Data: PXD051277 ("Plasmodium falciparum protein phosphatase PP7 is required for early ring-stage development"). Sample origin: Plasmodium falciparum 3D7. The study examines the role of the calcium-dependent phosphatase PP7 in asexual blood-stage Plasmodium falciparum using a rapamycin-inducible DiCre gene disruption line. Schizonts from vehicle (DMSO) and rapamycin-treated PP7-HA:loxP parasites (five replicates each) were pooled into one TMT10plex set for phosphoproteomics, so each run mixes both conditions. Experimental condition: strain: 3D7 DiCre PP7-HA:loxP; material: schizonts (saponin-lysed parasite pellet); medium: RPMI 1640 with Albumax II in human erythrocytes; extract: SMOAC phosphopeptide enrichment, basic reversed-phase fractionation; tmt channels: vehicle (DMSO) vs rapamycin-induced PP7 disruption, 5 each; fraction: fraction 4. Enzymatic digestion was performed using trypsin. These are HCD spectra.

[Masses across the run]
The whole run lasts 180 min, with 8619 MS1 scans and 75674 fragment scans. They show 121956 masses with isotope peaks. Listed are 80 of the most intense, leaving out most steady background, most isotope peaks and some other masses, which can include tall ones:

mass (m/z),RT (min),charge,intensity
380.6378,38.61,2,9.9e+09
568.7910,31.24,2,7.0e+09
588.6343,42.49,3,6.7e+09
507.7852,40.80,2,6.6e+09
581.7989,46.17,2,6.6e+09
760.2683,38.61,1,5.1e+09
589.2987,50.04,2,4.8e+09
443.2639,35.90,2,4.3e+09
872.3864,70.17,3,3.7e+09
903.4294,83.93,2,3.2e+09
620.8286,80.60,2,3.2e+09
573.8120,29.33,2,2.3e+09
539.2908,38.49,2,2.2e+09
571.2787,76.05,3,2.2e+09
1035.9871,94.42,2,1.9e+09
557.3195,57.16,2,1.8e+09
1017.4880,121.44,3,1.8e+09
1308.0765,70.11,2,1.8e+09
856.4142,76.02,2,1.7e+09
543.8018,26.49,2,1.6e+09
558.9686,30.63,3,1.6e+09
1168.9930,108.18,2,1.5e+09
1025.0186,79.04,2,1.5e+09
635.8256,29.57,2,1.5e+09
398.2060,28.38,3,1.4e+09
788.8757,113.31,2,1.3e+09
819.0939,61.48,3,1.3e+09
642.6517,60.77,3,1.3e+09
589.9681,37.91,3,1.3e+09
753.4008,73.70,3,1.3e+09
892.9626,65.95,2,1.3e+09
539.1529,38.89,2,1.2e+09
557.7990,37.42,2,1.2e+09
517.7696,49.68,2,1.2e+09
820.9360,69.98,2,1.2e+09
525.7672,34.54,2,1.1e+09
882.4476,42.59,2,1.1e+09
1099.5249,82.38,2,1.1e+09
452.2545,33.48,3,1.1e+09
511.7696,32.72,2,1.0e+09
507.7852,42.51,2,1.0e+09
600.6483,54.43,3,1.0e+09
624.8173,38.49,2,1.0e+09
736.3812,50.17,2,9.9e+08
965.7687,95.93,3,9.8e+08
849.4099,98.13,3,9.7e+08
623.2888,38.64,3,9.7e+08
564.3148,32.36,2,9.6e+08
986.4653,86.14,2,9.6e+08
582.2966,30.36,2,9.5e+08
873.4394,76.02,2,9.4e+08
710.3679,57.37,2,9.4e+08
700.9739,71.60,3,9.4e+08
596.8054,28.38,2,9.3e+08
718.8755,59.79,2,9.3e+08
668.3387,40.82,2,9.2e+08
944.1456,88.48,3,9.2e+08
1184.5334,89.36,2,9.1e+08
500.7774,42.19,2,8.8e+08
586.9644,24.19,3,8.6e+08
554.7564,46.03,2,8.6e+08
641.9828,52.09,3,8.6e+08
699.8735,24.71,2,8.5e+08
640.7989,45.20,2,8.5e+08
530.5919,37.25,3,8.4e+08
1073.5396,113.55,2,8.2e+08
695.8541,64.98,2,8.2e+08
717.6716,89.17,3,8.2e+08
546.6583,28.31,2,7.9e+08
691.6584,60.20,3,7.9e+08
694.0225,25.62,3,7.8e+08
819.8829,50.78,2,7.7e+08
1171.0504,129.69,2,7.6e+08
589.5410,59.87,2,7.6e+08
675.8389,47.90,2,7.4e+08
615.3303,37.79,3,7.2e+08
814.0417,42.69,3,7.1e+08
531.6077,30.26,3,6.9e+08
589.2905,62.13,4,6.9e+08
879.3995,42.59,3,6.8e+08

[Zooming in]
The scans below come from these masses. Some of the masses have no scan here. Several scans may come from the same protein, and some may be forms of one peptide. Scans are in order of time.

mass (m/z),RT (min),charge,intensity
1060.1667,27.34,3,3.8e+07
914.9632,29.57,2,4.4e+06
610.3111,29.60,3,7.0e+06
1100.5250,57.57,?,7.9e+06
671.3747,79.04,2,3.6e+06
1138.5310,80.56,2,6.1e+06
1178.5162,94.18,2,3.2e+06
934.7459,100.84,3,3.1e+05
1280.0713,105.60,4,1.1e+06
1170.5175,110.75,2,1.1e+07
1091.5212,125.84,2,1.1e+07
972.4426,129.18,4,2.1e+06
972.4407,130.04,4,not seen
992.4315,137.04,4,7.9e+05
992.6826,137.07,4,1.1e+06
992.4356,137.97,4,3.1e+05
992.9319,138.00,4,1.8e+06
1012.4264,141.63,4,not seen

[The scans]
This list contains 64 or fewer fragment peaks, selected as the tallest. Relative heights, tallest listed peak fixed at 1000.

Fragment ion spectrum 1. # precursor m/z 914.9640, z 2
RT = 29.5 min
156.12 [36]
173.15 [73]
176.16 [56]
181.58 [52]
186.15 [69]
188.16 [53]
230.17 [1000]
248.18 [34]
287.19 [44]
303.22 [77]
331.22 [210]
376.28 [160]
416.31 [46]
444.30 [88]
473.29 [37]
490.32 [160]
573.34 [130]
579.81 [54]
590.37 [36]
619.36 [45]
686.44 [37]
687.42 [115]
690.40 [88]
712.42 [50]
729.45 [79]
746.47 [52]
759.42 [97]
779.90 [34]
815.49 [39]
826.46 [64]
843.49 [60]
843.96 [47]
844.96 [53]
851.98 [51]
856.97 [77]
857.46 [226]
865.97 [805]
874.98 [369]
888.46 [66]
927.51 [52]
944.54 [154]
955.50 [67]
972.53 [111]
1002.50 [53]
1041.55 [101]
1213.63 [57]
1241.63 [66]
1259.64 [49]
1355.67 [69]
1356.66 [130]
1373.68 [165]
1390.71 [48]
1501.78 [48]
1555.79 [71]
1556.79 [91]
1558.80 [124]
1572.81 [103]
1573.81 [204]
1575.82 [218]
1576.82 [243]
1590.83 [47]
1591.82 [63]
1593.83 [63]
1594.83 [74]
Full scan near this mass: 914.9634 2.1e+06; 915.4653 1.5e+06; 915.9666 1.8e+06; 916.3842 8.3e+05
Best candidate: [TMT6plex]-TIERNES[Phospho]AENK[TMT6plex] [0.99]
Protein: Patatin-like phospholipase, putative (PF3D7_0218600, O96266)
Peak labels:
* 230.17 = whole tag
* 865.97 = prec-H3PO4++
* 331.22 = b1
* 376.28 = y1
* 490.32 = y2
* 944.54 = a6
* 573.34 = b3
* 972.53 = b6
* 1041.55 = b7-H3PO4
* 759.42 = y5-H3PO4
* 444.30 = b2
* 690.40 = y4
* 729.45 = b4
* 303.22 = a1
* 1355.67 = b10-H3PO4
* 955.50 = b6-NH3
* 1241.63 = b9-H3PO4
* 888.46 = y6-H3PO4
* 826.46 = b5-NH3
* 843.49 = b5
* 579.81 = y8-H3PO4++
* 1002.50 = y7-H3PO4
* 712.42 = b4-NH3
* 416.31 = a2
* 619.36 = y3
* 815.49 = a5
* 473.29 = y2-NH3

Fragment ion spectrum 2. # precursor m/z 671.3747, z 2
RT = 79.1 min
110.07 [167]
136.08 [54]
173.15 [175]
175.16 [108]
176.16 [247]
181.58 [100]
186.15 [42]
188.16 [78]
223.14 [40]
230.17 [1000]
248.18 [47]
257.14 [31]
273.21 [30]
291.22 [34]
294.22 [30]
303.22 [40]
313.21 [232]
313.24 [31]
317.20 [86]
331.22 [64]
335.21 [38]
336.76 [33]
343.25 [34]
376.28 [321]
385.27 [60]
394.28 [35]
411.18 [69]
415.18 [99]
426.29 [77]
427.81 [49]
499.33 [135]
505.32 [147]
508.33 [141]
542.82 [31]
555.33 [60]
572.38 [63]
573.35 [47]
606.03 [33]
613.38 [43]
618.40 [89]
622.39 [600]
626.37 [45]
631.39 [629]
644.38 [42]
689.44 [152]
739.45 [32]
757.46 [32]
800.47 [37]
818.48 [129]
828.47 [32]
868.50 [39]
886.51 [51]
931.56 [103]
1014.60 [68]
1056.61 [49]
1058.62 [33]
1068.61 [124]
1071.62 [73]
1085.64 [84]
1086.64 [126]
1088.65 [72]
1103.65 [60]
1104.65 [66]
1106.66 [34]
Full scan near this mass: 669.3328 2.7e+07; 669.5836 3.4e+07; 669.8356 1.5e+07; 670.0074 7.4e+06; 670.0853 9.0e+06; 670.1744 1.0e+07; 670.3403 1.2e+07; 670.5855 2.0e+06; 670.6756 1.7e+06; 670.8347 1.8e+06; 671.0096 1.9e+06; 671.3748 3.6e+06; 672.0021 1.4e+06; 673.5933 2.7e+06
Best candidate: [TMT6plex]-T[Phospho]LEALEK[TMT6plex] [0.75] or [TMT6plex]-T[Phospho]IEALEK[TMT6plex] [0.25]
Protein: Uncharacterized protein (PF3D7_1138700, Q8IHX8)
Peak labels for the first candidate:
* 230.17 = whole tag
* 622.39 = prec-H3PO4++
* 376.28 = y1
* 689.44 = y4
* 505.32 = y2
* 818.48 = y5
* 931.56 = y6
* 618.40 = y3
* 426.29 = b2-H3PO4
* 411.18 = b1
* 555.33 = b3-H3PO4
* 626.37 = b4-H3PO4
* 868.50 = b6-H3PO4
* 800.47 = y5-H2O
* 739.45 = b5-H3PO4

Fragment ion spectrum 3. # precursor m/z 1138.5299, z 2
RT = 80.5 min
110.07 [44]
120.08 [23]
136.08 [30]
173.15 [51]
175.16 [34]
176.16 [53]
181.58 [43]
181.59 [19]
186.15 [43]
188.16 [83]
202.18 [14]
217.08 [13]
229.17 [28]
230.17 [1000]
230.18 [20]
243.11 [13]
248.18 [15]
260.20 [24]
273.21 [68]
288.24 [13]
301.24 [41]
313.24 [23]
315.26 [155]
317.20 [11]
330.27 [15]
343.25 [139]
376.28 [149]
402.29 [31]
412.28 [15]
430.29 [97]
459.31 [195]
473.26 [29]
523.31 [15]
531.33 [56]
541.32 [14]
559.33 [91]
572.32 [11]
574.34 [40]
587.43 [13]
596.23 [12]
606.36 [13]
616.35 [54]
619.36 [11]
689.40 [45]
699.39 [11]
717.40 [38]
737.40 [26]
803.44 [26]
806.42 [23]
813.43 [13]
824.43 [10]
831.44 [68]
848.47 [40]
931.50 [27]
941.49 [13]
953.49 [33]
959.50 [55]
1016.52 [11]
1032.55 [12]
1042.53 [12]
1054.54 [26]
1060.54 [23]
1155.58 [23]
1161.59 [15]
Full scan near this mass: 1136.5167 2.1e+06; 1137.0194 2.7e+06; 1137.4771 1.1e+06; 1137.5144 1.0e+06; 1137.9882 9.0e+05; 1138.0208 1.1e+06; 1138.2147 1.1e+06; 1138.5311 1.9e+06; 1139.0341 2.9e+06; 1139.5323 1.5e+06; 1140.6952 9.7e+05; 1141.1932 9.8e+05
Best candidate: [TMT6plex]-ISEGTNQTTFSY[Phospho]DM[Oxidation]K[TMT6plex] [0.60] or [TMT6plex]-ISEGTNQTTFS[Phospho]YDM[Oxidation]K[TMT6plex] [0.35]
Protein: Uncharacterized protein (PF3D7_1138700, Q8IHX8)
Peak labels for the first candidate:
* 230.17 = whole tag
* 459.31 = y2-CH4SO
* 315.26 = a1
* 376.28 = y1
* 343.25 = b1
* 430.29 = b2
* 559.33 = b3
* 831.44 = b6
* 531.33 = a3
* 959.50 = b7
* 616.35 = b4
* 689.40 = a5
* 574.34 = y3-CH4SO
* 717.40 = b5
* 402.29 = a2
* 136.08 = immonium Y
* 931.50 = a7
* 803.44 = a6
* 120.08 = immonium F
* 1060.54 = b8
* 1161.59 = b9
* 523.31 = y2
* 412.28 = b2-H2O
* 541.32 = b3-H2O
* 813.43 = b6-H2O
* 941.49 = b7-H2O
* 1032.55 = a8
* 1042.53 = b8-H2O
* 699.39 = b5-H2O

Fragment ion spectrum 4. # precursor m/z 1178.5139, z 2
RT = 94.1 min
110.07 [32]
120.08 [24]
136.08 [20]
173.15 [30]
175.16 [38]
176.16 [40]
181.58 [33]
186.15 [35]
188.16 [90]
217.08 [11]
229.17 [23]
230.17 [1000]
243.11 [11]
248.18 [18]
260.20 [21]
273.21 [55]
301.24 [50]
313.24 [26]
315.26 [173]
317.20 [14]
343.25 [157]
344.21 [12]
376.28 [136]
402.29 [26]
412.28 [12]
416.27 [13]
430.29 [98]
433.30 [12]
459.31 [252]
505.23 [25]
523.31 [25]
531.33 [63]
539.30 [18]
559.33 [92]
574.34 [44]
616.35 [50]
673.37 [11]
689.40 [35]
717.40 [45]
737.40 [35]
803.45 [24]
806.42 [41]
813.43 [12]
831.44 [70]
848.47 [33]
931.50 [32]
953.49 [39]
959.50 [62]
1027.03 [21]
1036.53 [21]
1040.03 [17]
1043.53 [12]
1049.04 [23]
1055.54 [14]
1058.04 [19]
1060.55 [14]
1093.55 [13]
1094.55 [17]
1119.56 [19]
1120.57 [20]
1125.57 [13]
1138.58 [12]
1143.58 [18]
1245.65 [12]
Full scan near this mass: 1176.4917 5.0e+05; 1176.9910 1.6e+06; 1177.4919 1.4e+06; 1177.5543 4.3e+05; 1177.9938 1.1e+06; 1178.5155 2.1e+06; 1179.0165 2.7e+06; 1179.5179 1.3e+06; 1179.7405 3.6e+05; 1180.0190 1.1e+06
Best candidate: [TMT6plex]-ISEGTNQTT[Phospho]FS[Phospho]YDM[Oxidation]K[TMT6plex] [0.50] or [TMT6plex]-ISEGTNQTT[Phospho]FSY[Phospho]DM[Oxidation]K[TMT6plex] [0.25] or [TMT6plex]-ISEGTNQTTFS[Phospho]Y[Phospho]DM[Oxidation]K[TMT6plex] [0.20]
Protein: Uncharacterized protein (PF3D7_1138700, Q8IHX8)
Peak labels for the first candidate:
* 230.17 = whole tag
* 459.31 = y2-CH4SO
* 315.26 = a1
* 343.25 = b1
* 376.28 = y1
* 430.29 = b2
* 559.33 = b3
* 831.44 = b6
* 531.33 = a3
* 959.50 = b7
* 616.35 = b4
* 717.40 = b5
* 574.34 = y3-CH4SO
* 737.40 = y4-CH4SO
* 689.40 = a5
* 931.50 = a7
* 402.29 = a2
* 523.31 = y2
* 803.45 = a6
* 120.08 = immonium F
* 136.08 = immonium Y
* 1143.58 = b9-H3PO4
* 1060.55 = b8
* 813.43 = b6-H2O
* 412.28 = b2-H2O

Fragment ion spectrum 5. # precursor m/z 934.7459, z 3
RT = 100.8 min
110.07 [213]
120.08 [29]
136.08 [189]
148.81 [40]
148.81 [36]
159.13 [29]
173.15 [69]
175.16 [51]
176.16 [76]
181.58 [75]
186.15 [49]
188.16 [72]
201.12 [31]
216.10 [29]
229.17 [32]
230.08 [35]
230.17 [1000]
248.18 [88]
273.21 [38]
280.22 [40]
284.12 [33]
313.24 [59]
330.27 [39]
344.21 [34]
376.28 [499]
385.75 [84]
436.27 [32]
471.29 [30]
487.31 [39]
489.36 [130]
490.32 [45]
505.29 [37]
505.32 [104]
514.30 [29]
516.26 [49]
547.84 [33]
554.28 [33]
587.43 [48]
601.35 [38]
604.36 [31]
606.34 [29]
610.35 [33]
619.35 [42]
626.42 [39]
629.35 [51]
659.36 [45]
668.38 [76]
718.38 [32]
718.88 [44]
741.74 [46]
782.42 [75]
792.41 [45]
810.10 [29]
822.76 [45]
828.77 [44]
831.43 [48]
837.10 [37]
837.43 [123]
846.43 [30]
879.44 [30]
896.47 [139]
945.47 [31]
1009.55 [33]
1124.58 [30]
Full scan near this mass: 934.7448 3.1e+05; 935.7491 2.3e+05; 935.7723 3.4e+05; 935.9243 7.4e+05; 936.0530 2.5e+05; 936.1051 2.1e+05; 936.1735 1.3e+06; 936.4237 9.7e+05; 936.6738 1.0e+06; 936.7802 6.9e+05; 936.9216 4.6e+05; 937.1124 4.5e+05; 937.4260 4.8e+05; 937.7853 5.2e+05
Best candidate: [TMT6plex]-K[TMT6plex]NS[Phospho]TS[Phospho]S[Phospho]IDM[Oxidation]DINNYEK[TMT6plex] [0.80] or [TMT6plex]-K[TMT6plex]NS[Phospho]T[Phospho]SS[Phospho]IDM[Oxidation]DINNYEK[TMT6plex] [0.05] or [TMT6plex]-K[TMT6plex]NS[Phospho]T[Phospho]S[Phospho]SIDM[Oxidation]DINNYEK[TMT6plex] [0.05] or [TMT6plex]-K[TMT6plex]NST[Phospho]S[Phospho]S[Phospho]IDM[Oxidation]DINNYEK[TMT6plex] [0.05]
Protein: Patatin-like phospholipase, putative (PF3D7_0218600, O96266)
Peak labels for the first candidate:
* 230.17 = whole tag
* 376.28 = y1
* 136.08 = immonium Y
* 896.47 = y5
* 505.32 = y2
* 385.75 = b3-H3PO4++
* 668.38 = y3
* 782.42 = y4
* 587.43 = b1
* 487.31 = y2-H2O
* 554.28 = y7-NH3++
* 1009.55 = y6
* 436.27 = b4-H3PO4++
* 1124.58 = y7
* 879.44 = y5-NH3

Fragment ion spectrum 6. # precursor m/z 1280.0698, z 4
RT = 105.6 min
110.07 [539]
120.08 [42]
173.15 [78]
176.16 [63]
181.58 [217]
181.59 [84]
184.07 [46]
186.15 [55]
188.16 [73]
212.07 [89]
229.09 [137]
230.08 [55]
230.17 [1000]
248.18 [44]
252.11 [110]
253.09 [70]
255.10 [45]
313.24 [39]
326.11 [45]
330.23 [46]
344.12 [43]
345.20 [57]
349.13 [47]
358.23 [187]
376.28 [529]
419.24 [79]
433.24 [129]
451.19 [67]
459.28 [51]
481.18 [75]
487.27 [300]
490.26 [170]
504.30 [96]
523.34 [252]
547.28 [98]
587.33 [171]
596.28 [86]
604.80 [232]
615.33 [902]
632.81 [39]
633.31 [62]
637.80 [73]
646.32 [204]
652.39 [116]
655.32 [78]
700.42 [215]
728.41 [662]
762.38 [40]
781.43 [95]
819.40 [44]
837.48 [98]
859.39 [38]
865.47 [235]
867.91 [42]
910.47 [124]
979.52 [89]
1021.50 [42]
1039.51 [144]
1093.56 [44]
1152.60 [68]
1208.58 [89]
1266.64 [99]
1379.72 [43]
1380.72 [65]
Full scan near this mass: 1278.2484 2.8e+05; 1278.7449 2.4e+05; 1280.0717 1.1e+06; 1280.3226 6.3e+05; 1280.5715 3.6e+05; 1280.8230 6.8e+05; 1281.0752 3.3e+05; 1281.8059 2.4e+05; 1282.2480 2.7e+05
Best candidate: [TMT6plex]-QEQIHNNDTVNNNMTTNVDGC[Carbamidomethyl]S[Phospho]EPTHDNTFLNIEEEEFK[TMT6plex] as its M+1 isotope [0.15] or [TMT6plex]-QEQIHNNDT[Phospho]VNNNMTTNVDGC[Carbamidomethyl]SEPTHDNTFLNIEEEEFK[TMT6plex] as its M+1 isotope [0.15] or [TMT6plex]-QEQIHNNDTVNNNMTTNVDGC[Carbamidomethyl]SEPT[Phospho]HDNTFLNIEEEEFK[TMT6plex] as its M+1 isotope [0.15] or [TMT6plex]-QEQIHNNDTVNNNMTT[Phospho]NVDGC[Carbamidomethyl]SEPTHDNTFLNIEEEEFK[TMT6plex] as its M+1 isotope [0.10]
Protein: Patatin-like phospholipase, putative (PF3D7_0218600, O96266), if the peptide is right
Peak labels for the first candidate:
* 230.17 = whole tag
* 615.33 = b3
* 728.41 = b4
* 110.07 = immonium H
* 376.28 = y1
* 487.27 = b2
* 523.34 = y2
* 865.47 = b5
* 604.80 = b8++
* 700.42 = a4
* 646.32 = b9-H2O++
* 358.23 = b1
* 587.33 = a3
* 490.26 = b6++
* 1039.51 = y6
* 229.09 = internal NN
* 433.24 = b5++
* 910.47 = y5
* 652.39 = y3
* 252.11 = internal HN
* 1266.64 = y8
* 837.48 = a5
* 547.28 = b7++
* 781.43 = y4
* 979.52 = b6
* 1208.58 = b8
* 596.28 = b8-NH3++
* 655.32 = b9++
* 481.18 = internal HNND
* 253.09 = internal HD
* 1152.60 = y7
* 451.19 = internal PTHD
* 1380.72 = y9 M+1
* 230.08 = internal ND
* 459.28 = a2
* 330.23 = a1
* 1093.56 = b7
* 1379.72 = y9
* 344.12 = internal NND
* 120.08 = immonium F
* 1021.50 = y6-H2O

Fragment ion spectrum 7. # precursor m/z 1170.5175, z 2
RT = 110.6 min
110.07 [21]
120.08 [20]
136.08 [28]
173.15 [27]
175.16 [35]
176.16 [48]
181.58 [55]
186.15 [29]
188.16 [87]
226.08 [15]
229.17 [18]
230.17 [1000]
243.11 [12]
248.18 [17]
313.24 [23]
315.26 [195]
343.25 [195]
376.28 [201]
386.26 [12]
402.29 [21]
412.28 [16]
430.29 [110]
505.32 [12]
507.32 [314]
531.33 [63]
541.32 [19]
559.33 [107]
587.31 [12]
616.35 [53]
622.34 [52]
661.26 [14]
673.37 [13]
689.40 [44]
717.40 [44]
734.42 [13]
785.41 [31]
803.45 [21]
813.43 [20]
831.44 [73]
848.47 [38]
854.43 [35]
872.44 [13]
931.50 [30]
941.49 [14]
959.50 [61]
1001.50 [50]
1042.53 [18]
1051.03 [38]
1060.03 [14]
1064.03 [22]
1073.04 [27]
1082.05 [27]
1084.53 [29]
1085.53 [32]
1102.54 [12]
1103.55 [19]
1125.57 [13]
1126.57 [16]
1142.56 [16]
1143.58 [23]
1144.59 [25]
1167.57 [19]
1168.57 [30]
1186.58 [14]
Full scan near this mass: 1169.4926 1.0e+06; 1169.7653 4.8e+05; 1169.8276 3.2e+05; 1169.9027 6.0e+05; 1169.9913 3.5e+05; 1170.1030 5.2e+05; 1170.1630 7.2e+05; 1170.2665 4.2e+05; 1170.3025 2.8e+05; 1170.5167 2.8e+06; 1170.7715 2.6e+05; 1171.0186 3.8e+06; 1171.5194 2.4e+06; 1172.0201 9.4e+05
Best candidate: [TMT6plex]-ISEGTNQT[Phospho]TFS[Phospho]YDMK[TMT6plex] [0.85] or [TMT6plex]-ISEGTNQT[Phospho]T[Phospho]FSYDMK[TMT6plex] [0.10]
Protein: Uncharacterized protein (PF3D7_1138700, Q8IHX8)
Peak labels for the first candidate:
* 230.17 = whole tag
* 507.32 = y2
* 376.28 = y1
* 343.25 = b1
* 315.26 = a1
* 430.29 = b2
* 559.33 = b3
* 831.44 = b6
* 531.33 = a3
* 959.50 = b7
* 616.35 = b4
* 622.34 = y3
* 1001.50 = y6-H3PO4
* 689.40 = a5
* 717.40 = b5
* 854.43 = y5-H3PO4
* 785.41 = y4
* 931.50 = a7
* 136.08 = immonium Y
* 1144.59 = b9-H3PO4 M+1
* 1143.58 = b9-H3PO4
* 402.29 = a2
* 803.45 = a6
* 120.08 = immonium F
* 813.43 = b6-H2O
* 541.32 = b3-H2O
* 1042.53 = b8-H3PO4
* 412.28 = b2-H2O
* 941.49 = b7-H2O
* 1102.54 = y7-H3PO4
* 243.11 = internal NQ

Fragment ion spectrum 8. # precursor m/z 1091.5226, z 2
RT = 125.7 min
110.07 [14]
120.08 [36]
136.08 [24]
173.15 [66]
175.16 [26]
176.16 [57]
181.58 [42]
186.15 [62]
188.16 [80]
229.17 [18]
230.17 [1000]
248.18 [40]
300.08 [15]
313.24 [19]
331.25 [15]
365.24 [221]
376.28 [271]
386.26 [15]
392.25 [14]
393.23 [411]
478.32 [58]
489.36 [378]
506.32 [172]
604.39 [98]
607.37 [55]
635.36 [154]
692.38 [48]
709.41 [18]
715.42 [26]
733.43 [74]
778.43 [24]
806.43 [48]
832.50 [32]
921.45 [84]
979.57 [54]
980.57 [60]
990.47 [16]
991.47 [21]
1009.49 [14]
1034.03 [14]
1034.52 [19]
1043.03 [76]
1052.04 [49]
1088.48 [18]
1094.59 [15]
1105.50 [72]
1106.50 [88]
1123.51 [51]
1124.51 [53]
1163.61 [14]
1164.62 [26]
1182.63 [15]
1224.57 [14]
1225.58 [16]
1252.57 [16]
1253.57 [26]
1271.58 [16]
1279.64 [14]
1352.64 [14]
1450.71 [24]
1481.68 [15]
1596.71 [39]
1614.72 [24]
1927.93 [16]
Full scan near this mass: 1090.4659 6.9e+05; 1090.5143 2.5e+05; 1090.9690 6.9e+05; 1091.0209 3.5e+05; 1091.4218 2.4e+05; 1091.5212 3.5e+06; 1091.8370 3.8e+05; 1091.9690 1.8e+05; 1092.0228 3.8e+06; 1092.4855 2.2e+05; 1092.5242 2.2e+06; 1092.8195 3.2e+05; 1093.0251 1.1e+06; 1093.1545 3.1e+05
Best candidate: [TMT6plex]-YLEGNDS[Phospho]DFVEDLK[TMT6plex] [0.99]
Protein: Patatin-like phospholipase, putative (PF3D7_0218600, O96266)
Peak labels:
* 230.17 = whole tag
* 393.23 = b1
* 489.36 = y2
* 376.28 = y1
* 365.24 = a1
* 506.32 = b2
* 635.36 = b3
* 604.39 = y3
* 1106.50 = b8-H3PO4 M+1
* 921.45 = b6
* 733.43 = y4
* 1105.50 = b8-H3PO4
* 980.57 = y6 M+1
* 478.32 = a2
* 607.37 = a3
* 979.57 = y6
* 692.38 = b4
* 806.43 = b5
* 120.08 = immonium F
* 832.50 = y5
* 715.42 = y4-H2O
* 136.08 = immonium Y
* 778.43 = a5
* 990.47 = b7-H3PO4
* 1252.57 = b9-H3PO4
* 1094.59 = y7
* 1163.61 = y8-H3PO4

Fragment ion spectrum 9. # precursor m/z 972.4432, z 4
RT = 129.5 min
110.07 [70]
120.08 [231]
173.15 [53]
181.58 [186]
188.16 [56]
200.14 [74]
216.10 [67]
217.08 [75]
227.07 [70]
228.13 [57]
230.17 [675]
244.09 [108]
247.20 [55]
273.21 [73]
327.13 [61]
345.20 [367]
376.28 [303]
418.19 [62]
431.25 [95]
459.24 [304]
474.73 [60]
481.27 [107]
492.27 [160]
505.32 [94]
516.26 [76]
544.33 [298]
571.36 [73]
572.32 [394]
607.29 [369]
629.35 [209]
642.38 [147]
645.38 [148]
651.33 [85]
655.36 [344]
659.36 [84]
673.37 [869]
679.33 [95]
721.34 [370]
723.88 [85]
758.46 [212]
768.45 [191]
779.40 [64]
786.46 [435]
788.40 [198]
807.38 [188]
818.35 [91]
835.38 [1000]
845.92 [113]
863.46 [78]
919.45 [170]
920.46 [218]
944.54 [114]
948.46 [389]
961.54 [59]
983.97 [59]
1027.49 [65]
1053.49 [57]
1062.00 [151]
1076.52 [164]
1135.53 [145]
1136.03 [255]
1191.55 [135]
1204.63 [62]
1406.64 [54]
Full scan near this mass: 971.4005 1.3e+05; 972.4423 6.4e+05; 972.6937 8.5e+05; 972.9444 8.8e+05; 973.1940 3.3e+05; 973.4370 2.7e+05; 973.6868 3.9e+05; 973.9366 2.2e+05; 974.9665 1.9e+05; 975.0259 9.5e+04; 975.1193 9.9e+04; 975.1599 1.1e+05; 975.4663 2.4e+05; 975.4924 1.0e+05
Best candidate: [TMT6plex]-DFDNNIQDTNLFS[Phospho]SEFDEELNEYRHEK[TMT6plex] [0.85] or [TMT6plex]-DFDNNIQDTNLFSS[Phospho]EFDEELNEYRHEK[TMT6plex] [0.15]
Protein: Uncharacterized protein (PF3D7_1138700, Q8IHX8)
Peak labels for the first candidate:
* 835.38 = b5
* 230.17 = whole tag
* 948.46 = b6
* 721.34 = b4
* 607.29 = b3
* 345.20 = b1
* 376.28 = y1
* 1136.03 = y16-H3PO4++ M+1
* 120.08 = immonium F
* 920.46 = a6
* 788.40 = y10++
* 807.38 = a5
* 919.45 = y12++
* 1076.52 = b7
* 492.27 = b2
* 1062.00 = y15-H3PO4++
* 642.38 = y3
* 1135.53 = y16-H3PO4++
* 1191.55 = b8
* 845.92 = y11++
* 244.09 = internal QD
* 481.27 = y5++
* 505.32 = y2
* 818.35 = b5-NH3
* 723.88 = y9++
* 659.36 = y8++
* 217.08 = internal DT
* 200.14 = internal NI-CO
* 110.07 = immonium H
* 216.10 = internal TN
* 1027.49 = y14++
* 779.40 = y10-H2O++
* 1204.63 = y7
* 961.54 = y5
* 983.97 = y13++
* 228.13 = internal NI
* 1406.64 = b10

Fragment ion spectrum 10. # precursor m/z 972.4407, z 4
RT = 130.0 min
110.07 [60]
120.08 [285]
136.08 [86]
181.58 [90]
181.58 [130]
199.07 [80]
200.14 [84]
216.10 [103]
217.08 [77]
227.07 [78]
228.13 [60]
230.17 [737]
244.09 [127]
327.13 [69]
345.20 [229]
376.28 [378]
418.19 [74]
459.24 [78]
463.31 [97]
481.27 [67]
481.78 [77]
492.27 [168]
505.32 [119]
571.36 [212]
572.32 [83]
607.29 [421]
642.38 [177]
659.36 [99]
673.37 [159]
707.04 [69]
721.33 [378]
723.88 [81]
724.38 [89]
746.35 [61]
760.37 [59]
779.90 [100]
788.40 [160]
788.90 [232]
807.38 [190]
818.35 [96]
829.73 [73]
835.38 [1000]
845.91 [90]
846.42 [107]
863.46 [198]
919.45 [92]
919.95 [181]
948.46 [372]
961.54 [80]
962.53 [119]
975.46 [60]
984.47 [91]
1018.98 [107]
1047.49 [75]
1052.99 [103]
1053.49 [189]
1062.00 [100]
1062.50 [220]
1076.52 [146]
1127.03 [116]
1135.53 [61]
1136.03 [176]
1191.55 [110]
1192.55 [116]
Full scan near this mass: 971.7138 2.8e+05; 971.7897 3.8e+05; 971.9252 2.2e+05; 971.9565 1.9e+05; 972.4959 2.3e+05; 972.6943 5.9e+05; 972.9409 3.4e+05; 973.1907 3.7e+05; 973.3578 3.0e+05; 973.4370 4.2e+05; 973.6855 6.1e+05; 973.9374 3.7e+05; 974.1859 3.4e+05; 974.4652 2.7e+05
The same precursor as scan 9. A modification may sit on another residue here, which would move the fragments between the two sites. Shared peaks include scan 9's y3, y5, y5++, y8++, y9++, y10++, y11++ and y12++.
Best candidate: [TMT6plex]-DFDNNIQDTNLFSS[Phospho]EFDEELNEYRHEK[TMT6plex] [0.50] or [TMT6plex]-DFDNNIQDTNLFS[Phospho]SEFDEELNEYRHEK[TMT6plex] [0.45]
Protein: Uncharacterized protein (PF3D7_1138700, Q8IHX8)
Peak labels for the first candidate:
* 835.38 = b5
* 230.17 = whole tag
* 607.29 = b3
* 721.33 = b4
* 376.28 = y1
* 948.46 = b6
* 120.08 = immonium F
* 788.90 = y10++ M+1
* 345.20 = b1
* 1062.50 = y15-H3PO4++ M+1
* 807.38 = a5
* 919.95 = y12++ M+1
* 642.38 = y3
* 492.27 = b2
* 788.40 = y10++
* 1076.52 = b7
* 244.09 = internal QD
* 505.32 = y2
* 1192.55 = b8 M+1
* 1191.55 = b8
* 846.42 = y11++ M+1
* 216.10 = internal TN
* 1062.00 = y15-H3PO4++
* 659.36 = y8++
* 818.35 = b5-NH3
* 919.45 = y12++
* 845.91 = y11++
* 724.38 = y9++ M+1
* 136.08 = immonium Y
* 200.14 = internal NI-CO
* 723.88 = y9++
* 199.07 = internal DT-H2O
* 961.54 = y5
* 481.78 = y5++ M+1
* 217.08 = internal DT
* 481.27 = y5++
* 1135.53 = y16-H3PO4++
* 110.07 = immonium H
* 228.13 = internal NI
* 975.46 = y13-NH3++

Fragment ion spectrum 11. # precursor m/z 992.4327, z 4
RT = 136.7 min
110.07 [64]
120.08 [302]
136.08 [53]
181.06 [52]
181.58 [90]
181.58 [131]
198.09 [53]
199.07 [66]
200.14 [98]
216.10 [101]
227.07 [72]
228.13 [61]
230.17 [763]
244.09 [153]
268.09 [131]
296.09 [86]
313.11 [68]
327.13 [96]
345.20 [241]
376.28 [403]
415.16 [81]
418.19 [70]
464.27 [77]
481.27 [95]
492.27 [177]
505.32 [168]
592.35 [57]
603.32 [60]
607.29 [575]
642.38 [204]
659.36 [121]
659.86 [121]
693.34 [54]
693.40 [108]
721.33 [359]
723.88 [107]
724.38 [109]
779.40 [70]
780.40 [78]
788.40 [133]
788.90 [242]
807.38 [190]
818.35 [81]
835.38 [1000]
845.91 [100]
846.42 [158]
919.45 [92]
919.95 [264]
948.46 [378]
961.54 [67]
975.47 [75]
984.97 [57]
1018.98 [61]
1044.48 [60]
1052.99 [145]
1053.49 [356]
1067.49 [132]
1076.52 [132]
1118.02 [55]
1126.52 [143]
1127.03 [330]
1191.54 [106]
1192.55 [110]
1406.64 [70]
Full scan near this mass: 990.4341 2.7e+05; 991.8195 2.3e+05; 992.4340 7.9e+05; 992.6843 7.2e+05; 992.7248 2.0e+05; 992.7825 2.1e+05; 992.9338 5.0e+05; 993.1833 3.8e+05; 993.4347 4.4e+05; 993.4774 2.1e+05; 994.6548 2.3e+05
Compared with scan 9, the neutral mass is about 79.96 Da heavier. Recurring here: scan 9's y3, y5, y5++, y8++, y9++, y10++, y11++ and y12++.
Best candidate: [TMT6plex]-DFDNNIQDTNLFS[Phospho]S[Phospho]EFDEELNEYRHEK[TMT6plex] [0.85] or [TMT6plex]-DFDNNIQDT[Phospho]NLFS[Phospho]SEFDEELNEYRHEK[TMT6plex] [0.05] or [TMT6plex]-DFDNNIQDT[Phospho]NLFSS[Phospho]EFDEELNEYRHEK[TMT6plex] [0.05]
Protein: Uncharacterized protein (PF3D7_1138700, Q8IHX8)
Peak labels for the first candidate:
* 835.38 = b5
* 230.17 = whole tag
* 607.29 = b3
* 376.28 = y1
* 948.46 = b6
* 721.33 = b4
* 120.08 = immonium F
* 788.90 = y10++ M+1
* 345.20 = b1
* 642.38 = y3
* 807.38 = a5
* 492.27 = b2
* 505.32 = y2
* 846.42 = y11++ M+1
* 244.09 = internal QD
* 788.40 = y10++
* 1076.52 = b7
* 659.86 = y8++ M+1
* 659.36 = y8++
* 1192.55 = b8 M+1
* 724.38 = y9++ M+1
* 723.88 = y9++
* 1191.54 = b8
* 216.10 = internal TN
* 845.91 = y11++
* 200.14 = internal NI-CO
* 481.27 = y5++
* 919.45 = y12++
* 818.35 = b5-NH3
* 464.27 = a2
* 779.40 = y10-H2O++
* 1406.64 = b10
* 961.54 = y5
* 110.07 = immonium H
* 228.13 = internal NI
* 693.34 = a4
* 198.09 = internal TN-H2O
* 136.08 = immonium Y

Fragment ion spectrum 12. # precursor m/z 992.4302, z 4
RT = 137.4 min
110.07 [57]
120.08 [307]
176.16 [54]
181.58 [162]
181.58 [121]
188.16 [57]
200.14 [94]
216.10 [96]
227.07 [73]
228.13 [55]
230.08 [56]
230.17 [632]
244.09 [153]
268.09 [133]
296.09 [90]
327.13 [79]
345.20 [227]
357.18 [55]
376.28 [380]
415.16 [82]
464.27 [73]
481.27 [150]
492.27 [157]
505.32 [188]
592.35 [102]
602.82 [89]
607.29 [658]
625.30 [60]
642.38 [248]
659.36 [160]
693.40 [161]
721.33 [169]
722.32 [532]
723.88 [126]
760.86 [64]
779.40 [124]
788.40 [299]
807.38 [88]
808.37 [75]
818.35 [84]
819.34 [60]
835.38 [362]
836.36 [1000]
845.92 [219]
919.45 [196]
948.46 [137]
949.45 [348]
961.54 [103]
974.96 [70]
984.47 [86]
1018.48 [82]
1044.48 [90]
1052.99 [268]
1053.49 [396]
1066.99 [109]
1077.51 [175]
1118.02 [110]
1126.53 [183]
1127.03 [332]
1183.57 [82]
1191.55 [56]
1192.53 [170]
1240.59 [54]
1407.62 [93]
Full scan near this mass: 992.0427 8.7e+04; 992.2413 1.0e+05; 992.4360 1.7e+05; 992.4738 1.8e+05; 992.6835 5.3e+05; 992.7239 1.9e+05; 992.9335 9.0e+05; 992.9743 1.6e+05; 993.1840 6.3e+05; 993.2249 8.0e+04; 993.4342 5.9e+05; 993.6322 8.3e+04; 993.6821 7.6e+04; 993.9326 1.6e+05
The same precursor as scan 11. The peaks in common include that scan's y3, y5, y5++, y8++, y9++, y10++, y11++ and y12++.
Best candidate: [TMT6plex]-DFDNNIQDTNLFS[Phospho]S[Phospho]EFDEELNEYRHEK[TMT6plex] [0.65] or [TMT6plex]-DFDNNIQDT[Phospho]NLFSS[Phospho]EFDEELNEYRHEK[TMT6plex] [0.25]
Protein: Uncharacterized protein (PF3D7_1138700, Q8IHX8)
Peak labels for the first candidate:
* 607.29 = b3
* 230.17 = whole tag
* 376.28 = y1
* 835.38 = b5
* 120.08 = immonium F
* 788.40 = y10++
* 642.38 = y3
* 345.20 = b1
* 845.92 = y11++
* 919.45 = y12++
* 505.32 = y2
* 721.33 = b4
* 659.36 = y8++
* 492.27 = b2
* 244.09 = internal QD
* 481.27 = y5++
* 948.46 = b6
* 723.88 = y9++
* 779.40 = y10-H2O++
* 961.54 = y5
* 216.10 = internal TN
* 200.14 = internal NI-CO
* 602.82 = y7++
* 807.38 = a5
* 818.35 = b5-NH3
* 1018.48 = y14-H3PO4++
* 464.27 = a2
* 974.96 = y13-H2O++
* 110.07 = immonium H
* 230.08 = internal DN
* 1191.55 = b8
* 228.13 = internal NI
* 357.18 = internal IQD

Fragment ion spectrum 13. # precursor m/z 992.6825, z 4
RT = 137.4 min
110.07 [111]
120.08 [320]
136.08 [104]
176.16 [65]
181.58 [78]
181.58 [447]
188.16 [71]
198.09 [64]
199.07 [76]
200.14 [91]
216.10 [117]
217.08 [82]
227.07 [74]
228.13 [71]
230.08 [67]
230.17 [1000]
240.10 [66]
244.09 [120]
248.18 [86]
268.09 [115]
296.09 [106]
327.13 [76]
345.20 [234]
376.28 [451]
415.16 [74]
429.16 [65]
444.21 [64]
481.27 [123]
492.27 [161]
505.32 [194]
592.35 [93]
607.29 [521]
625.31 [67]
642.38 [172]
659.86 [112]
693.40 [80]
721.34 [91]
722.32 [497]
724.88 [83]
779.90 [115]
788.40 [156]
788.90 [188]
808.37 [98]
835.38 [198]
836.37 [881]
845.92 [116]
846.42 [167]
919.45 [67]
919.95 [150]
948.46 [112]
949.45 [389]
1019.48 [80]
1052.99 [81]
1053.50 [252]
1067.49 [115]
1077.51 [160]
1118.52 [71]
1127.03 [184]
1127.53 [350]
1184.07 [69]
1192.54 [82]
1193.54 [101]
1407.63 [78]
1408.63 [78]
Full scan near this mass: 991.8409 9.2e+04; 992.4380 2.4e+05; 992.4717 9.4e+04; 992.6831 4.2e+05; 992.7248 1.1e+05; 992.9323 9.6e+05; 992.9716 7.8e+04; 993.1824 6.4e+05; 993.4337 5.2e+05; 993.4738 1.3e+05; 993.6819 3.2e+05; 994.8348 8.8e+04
Relative to scan 11, this peptide measures about 1.00 Da heavier. Shared peaks include scan 11's b3, y1, y2, y3, y5++, y10++, y11++ and y12++. Shifted by that mass: that scan's b4 to 722.32, b5 to 836.37, b6 to 949.45, b7 to 1077.51, b8 to 1192.54.
Best candidate: [TMT6plex]-DFDN[Deamidated]NIQDT[Phospho]NLFSS[Phospho]EFDEELNEYRHEK[TMT6plex] [0.70] or [TMT6plex]-DFDNN[Deamidated]IQDT[Phospho]NLFSS[Phospho]EFDEELNEYRHEK[TMT6plex] [0.20]
Protein: Uncharacterized protein (PF3D7_1138700, Q8IHX8)
Peak labels for the first candidate:
* 230.17 = whole tag
* 836.37 = b5
* 607.29 = b3
* 722.32 = b4
* 376.28 = y1
* 949.45 = b6
* 120.08 = immonium F
* 345.20 = b1
* 505.32 = y2
* 788.90 = y10++ M+1
* 642.38 = y3
* 846.42 = y11++ M+1
* 492.27 = b2
* 1077.51 = b7
* 788.40 = y10++
* 481.27 = y5++
* 244.09 = internal QD
* 216.10 = internal QD-CO
* 845.92 = y11++
* 110.07 = immonium H
* 136.08 = immonium Y
* 1193.54 = b8 M+1
* 808.37 = a5
* 200.14 = internal NI-CO
* 1192.54 = b8
* 228.13 = internal NI
* 919.45 = y12++
* 230.08 = internal N[Deamidated]N

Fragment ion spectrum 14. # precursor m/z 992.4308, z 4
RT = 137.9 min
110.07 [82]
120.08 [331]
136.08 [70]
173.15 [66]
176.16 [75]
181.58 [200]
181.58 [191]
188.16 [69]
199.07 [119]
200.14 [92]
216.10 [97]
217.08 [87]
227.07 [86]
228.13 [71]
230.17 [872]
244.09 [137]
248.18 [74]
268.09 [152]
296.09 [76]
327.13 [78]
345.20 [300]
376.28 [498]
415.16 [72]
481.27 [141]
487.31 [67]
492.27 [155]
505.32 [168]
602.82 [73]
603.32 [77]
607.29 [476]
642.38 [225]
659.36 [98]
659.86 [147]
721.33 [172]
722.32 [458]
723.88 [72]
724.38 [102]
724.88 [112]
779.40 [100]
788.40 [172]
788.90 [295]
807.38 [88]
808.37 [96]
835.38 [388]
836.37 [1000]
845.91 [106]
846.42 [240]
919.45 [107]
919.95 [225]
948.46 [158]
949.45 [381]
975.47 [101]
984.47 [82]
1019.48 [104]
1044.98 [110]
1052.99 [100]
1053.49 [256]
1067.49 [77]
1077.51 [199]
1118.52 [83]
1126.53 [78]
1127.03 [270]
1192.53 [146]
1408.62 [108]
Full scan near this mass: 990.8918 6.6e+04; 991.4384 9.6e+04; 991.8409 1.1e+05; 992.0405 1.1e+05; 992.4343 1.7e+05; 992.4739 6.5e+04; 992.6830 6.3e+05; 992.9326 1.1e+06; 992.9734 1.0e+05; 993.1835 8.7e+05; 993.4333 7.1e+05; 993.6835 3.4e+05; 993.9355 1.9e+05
Best candidate: [TMT6plex]-DFDNNIQDT[Phospho]NLFS[Phospho]SEFDEELNEYRHEK[TMT6plex] [0.35] or [TMT6plex]-DFDNNIQDT[Phospho]NLFSS[Phospho]EFDEELNEYRHEK[TMT6plex] [0.30] or [TMT6plex]-DFDNNIQDTNLFS[Phospho]S[Phospho]EFDEELNEYRHEK[TMT6plex] [0.30]
Protein: Uncharacterized protein (PF3D7_1138700, Q8IHX8)
Peak labels for the first candidate:
* 230.17 = whole tag
* 376.28 = y1
* 607.29 = b3
* 835.38 = b5
* 120.08 = immonium F
* 345.20 = b1
* 788.90 = y10++ M+1
* 919.95 = y12++ M+1
* 642.38 = y3
* 721.33 = b4
* 788.40 = y10++
* 505.32 = y2
* 948.46 = b6
* 492.27 = b2
* 659.86 = y8++ M+1
* 481.27 = y5++
* 724.88 = y9++ M+2
* 919.45 = y12++
* 845.91 = y11++
* 724.38 = y9++ M+1
* 779.40 = y10-H2O++
* 659.36 = y8++
* 807.38 = a5
* 110.07 = immonium H
* 603.32 = y7++ M+1
* 602.82 = y7++
* 723.88 = y9++
* 136.08 = immonium Y
* 487.31 = y2-H2O

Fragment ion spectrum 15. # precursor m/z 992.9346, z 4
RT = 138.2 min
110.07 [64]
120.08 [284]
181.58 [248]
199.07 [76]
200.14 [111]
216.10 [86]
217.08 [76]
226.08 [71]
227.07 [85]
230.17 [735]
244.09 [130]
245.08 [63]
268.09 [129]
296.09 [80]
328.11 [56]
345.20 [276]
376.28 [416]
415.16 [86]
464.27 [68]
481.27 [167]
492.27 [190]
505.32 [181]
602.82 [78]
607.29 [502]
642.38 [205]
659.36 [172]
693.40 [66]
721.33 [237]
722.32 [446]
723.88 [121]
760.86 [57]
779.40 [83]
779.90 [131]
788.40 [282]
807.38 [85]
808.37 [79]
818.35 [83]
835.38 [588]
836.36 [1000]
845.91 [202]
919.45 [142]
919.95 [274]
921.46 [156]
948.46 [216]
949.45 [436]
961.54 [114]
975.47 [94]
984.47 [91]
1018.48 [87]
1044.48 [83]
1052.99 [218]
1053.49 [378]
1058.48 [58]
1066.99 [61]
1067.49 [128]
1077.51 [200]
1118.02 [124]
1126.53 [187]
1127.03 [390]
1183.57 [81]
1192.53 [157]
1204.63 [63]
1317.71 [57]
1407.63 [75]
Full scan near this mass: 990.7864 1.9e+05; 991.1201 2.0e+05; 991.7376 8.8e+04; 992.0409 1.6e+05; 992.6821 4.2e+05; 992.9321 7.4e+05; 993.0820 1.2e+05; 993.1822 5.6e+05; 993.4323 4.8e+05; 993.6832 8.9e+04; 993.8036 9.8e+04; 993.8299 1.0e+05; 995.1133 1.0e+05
Best candidate: [TMT6plex]-DFDN[Deamidated]NIQDT[Phospho]NLFSS[Phospho]EFDEELNEYRHEK[TMT6plex] as its M+1 isotope [0.35] or [TMT6plex]-DFDNN[Deamidated]IQDT[Phospho]NLFSS[Phospho]EFDEELNEYRHEK[TMT6plex] as its M+1 isotope [0.25] or [TMT6plex]-DFDNNIQ[Deamidated]DT[Phospho]NLFSS[Phospho]EFDEELNEYRHEK[TMT6plex] as its M+1 isotope [0.10] or [TMT6plex]-DFDNNIQDTNLFS[Phospho]S[Phospho]EFDEELNEYRHEK[TMT6plex] as its M+2 isotope [0.10]
Protein: Uncharacterized protein (PF3D7_1138700, Q8IHX8), if the peptide is right
Peak labels for the first candidate:
* 836.36 = b5
* 230.17 = whole tag
* 607.29 = b3
* 722.32 = b4
* 949.45 = b6
* 376.28 = y1
* 120.08 = immonium F
* 788.40 = y10++
* 345.20 = b1
* 919.95 = y12++ M+1
* 642.38 = y3
* 845.91 = y11++
* 1077.51 = b7
* 492.27 = b2
* 505.32 = y2
* 659.36 = y8++
* 481.27 = y5++
* 1192.53 = b8
* 921.46 = a6
* 919.45 = y12++
* 779.90 = y10-H2O++ M+1
* 244.09 = internal QD
* 723.88 = y9++
* 961.54 = y5
* 975.47 = y13-NH3++
* 1018.48 = y14-H3PO4++
* 216.10 = internal QD-CO
* 227.07 = internal DE-H2O
* 818.35 = b5-H2O
* 779.40 = y10-H2O++
* 602.82 = y7++
* 217.08 = internal DE-CO
* 464.27 = a2
* 110.07 = immonium H
* 1204.63 = y7
* 245.08 = internal DE
* 1317.71 = y8

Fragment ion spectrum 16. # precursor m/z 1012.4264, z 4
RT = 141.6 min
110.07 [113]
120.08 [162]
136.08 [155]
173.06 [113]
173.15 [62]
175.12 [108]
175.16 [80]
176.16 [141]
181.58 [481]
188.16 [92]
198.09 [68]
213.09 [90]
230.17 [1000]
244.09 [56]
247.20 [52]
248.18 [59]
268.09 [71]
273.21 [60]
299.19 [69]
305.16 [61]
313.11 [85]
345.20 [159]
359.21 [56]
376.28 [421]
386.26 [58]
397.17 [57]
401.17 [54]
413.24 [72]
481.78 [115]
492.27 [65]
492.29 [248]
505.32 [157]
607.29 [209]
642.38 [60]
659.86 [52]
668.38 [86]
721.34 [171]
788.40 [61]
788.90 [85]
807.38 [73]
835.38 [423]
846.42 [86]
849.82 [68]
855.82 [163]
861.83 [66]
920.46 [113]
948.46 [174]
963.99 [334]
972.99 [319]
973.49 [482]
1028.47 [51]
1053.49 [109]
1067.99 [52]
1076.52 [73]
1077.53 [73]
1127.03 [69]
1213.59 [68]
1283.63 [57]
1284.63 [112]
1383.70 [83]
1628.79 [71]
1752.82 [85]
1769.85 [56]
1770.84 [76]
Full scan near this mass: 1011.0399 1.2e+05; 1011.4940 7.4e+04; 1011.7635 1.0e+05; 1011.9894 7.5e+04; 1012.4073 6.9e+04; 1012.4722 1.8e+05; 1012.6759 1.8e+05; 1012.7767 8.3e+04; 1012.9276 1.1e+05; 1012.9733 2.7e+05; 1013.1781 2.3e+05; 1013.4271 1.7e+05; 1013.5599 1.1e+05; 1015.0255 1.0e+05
Compared with scan 11, the neutral mass is about 79.97 Da heavier. The peaks in common include scan 11's b4, b5, b6, b7, y1, y2, y3 and y10++.
Best candidate: [TMT6plex]-DFDNNIQDT[Phospho]NLFS[Phospho]S[Phospho]EFDEELNEYRHEK[TMT6plex] [0.65] or [TMT6plex]-DFDNNIQDT[Phospho]NLFS[Phospho]SEFDEELNEY[Phospho]RHEK[TMT6plex] [0.05]
Protein: Uncharacterized protein (PF3D7_1138700, Q8IHX8), if the peptide is right
Peak labels for the first candidate:
* 230.17 = whole tag
* 835.38 = b5
* 376.28 = y1
* 607.29 = b3
* 948.46 = b6
* 721.34 = b4
* 120.08 = immonium F
* 345.20 = b1
* 505.32 = y2
* 136.08 = immonium Y
* 110.07 = immonium H
* 788.90 = y10++ M+1
* 1077.53 = b7 M+1
* 1076.52 = b7
* 807.38 = a5
* 492.27 = b2
* 788.40 = y10++
* 642.38 = y3

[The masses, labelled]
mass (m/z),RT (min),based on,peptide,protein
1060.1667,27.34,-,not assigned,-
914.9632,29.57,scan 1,[TMT6plex]-TIERNES[Phospho]AENK[TMT6plex],"Patatin-like phospholipase, putative (O96266)"
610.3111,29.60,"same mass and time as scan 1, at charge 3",[TMT6plex]-TIERNES[Phospho]AENK[TMT6plex],"Patatin-like phospholipase, putative (O96266)"
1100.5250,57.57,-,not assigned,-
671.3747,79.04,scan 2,[TMT6plex]-T[Phospho]LEALEK[TMT6plex] (I or L uncertain),Uncharacterized protein (Q8IHX8)
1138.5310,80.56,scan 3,[TMT6plex]-ISEGTNQTTFSY[Phospho]DM[Oxidation]K[TMT6plex] (site uncertain),Uncharacterized protein (Q8IHX8)
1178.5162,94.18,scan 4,[TMT6plex]-ISEGTNQTT[Phospho]FS[Phospho]YDM[Oxidation]K[TMT6plex] (site uncertain),Uncharacterized protein (Q8IHX8)
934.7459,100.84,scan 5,[TMT6plex]-K[TMT6plex]NS[Phospho]TS[Phospho]S[Phospho]IDM[Oxidation]DINNYEK[TMT6plex] (site uncertain),"Patatin-like phospholipase, putative (O96266)"
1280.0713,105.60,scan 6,[TMT6plex]-QEQIHNNDTVNNNMTTNVDGC[Carbamidomethyl]S[Phospho]EPTHDNTFLNIEEEEFK[TMT6plex] as its M+1 isotope (only a guess),"Patatin-like phospholipase, putative (O96266), if the peptide is right"
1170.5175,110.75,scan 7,[TMT6plex]-ISEGTNQT[Phospho]TFS[Phospho]YDMK[TMT6plex] (site uncertain),Uncharacterized protein (Q8IHX8)
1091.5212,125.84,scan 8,[TMT6plex]-YLEGNDS[Phospho]DFVEDLK[TMT6plex],"Patatin-like phospholipase, putative (O96266)"
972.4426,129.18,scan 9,[TMT6plex]-DFDNNIQDTNLFS[Phospho]SEFDEELNEYRHEK[TMT6plex] (site uncertain),Uncharacterized protein (Q8IHX8)
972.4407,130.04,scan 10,[TMT6plex]-DFDNNIQDTNLFSS[Phospho]EFDEELNEYRHEK[TMT6plex] (site uncertain),Uncharacterized protein (Q8IHX8)
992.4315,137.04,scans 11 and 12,[TMT6plex]-DFDNNIQDTNLFS[Phospho]S[Phospho]EFDEELNEYRHEK[TMT6plex] (site uncertain),Uncharacterized protein (Q8IHX8)
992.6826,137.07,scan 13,[TMT6plex]-DFDN[Deamidated]NIQDT[Phospho]NLFSS[Phospho]EFDEELNEYRHEK[TMT6plex] (uncertain),Uncharacterized protein (Q8IHX8)
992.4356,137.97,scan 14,[TMT6plex]-DFDNNIQDT[Phospho]NLFS[Phospho]SEFDEELNEYRHEK[TMT6plex] (site uncertain),Uncharacterized protein (Q8IHX8)
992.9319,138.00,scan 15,[TMT6plex]-DFDN[Deamidated]NIQDT[Phospho]NLFSS[Phospho]EFDEELNEYRHEK[TMT6plex] as its M+1 isotope (only a guess),"Uncharacterized protein (Q8IHX8), if the peptide is right"
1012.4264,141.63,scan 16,[TMT6plex]-DFDNNIQDT[Phospho]NLFS[Phospho]S[Phospho]EFDEELNEYRHEK[TMT6plex] (uncertain),"Uncharacterized protein (Q8IHX8), if the peptide is right"

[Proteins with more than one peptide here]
- Scans 1, 5 and 8: 3 peptides of Patatin-like phospholipase, putative (PF3D7_0218600, O96266). These scans cover residues 1552-1562, 1987-2000 and 2199-2214 of its 2380 residues. Scan 6 may belong here too.
- Scans 2, 3, 4, 7, 9, 10, 11, 12, 13 and 14: 3 peptides of Uncharacterized protein (PF3D7_1138700, Q8IHX8). These scans cover residues 50-56, 94-108 and 214-240 of its 1870 residues. Scans 15 and 16 may belong here too.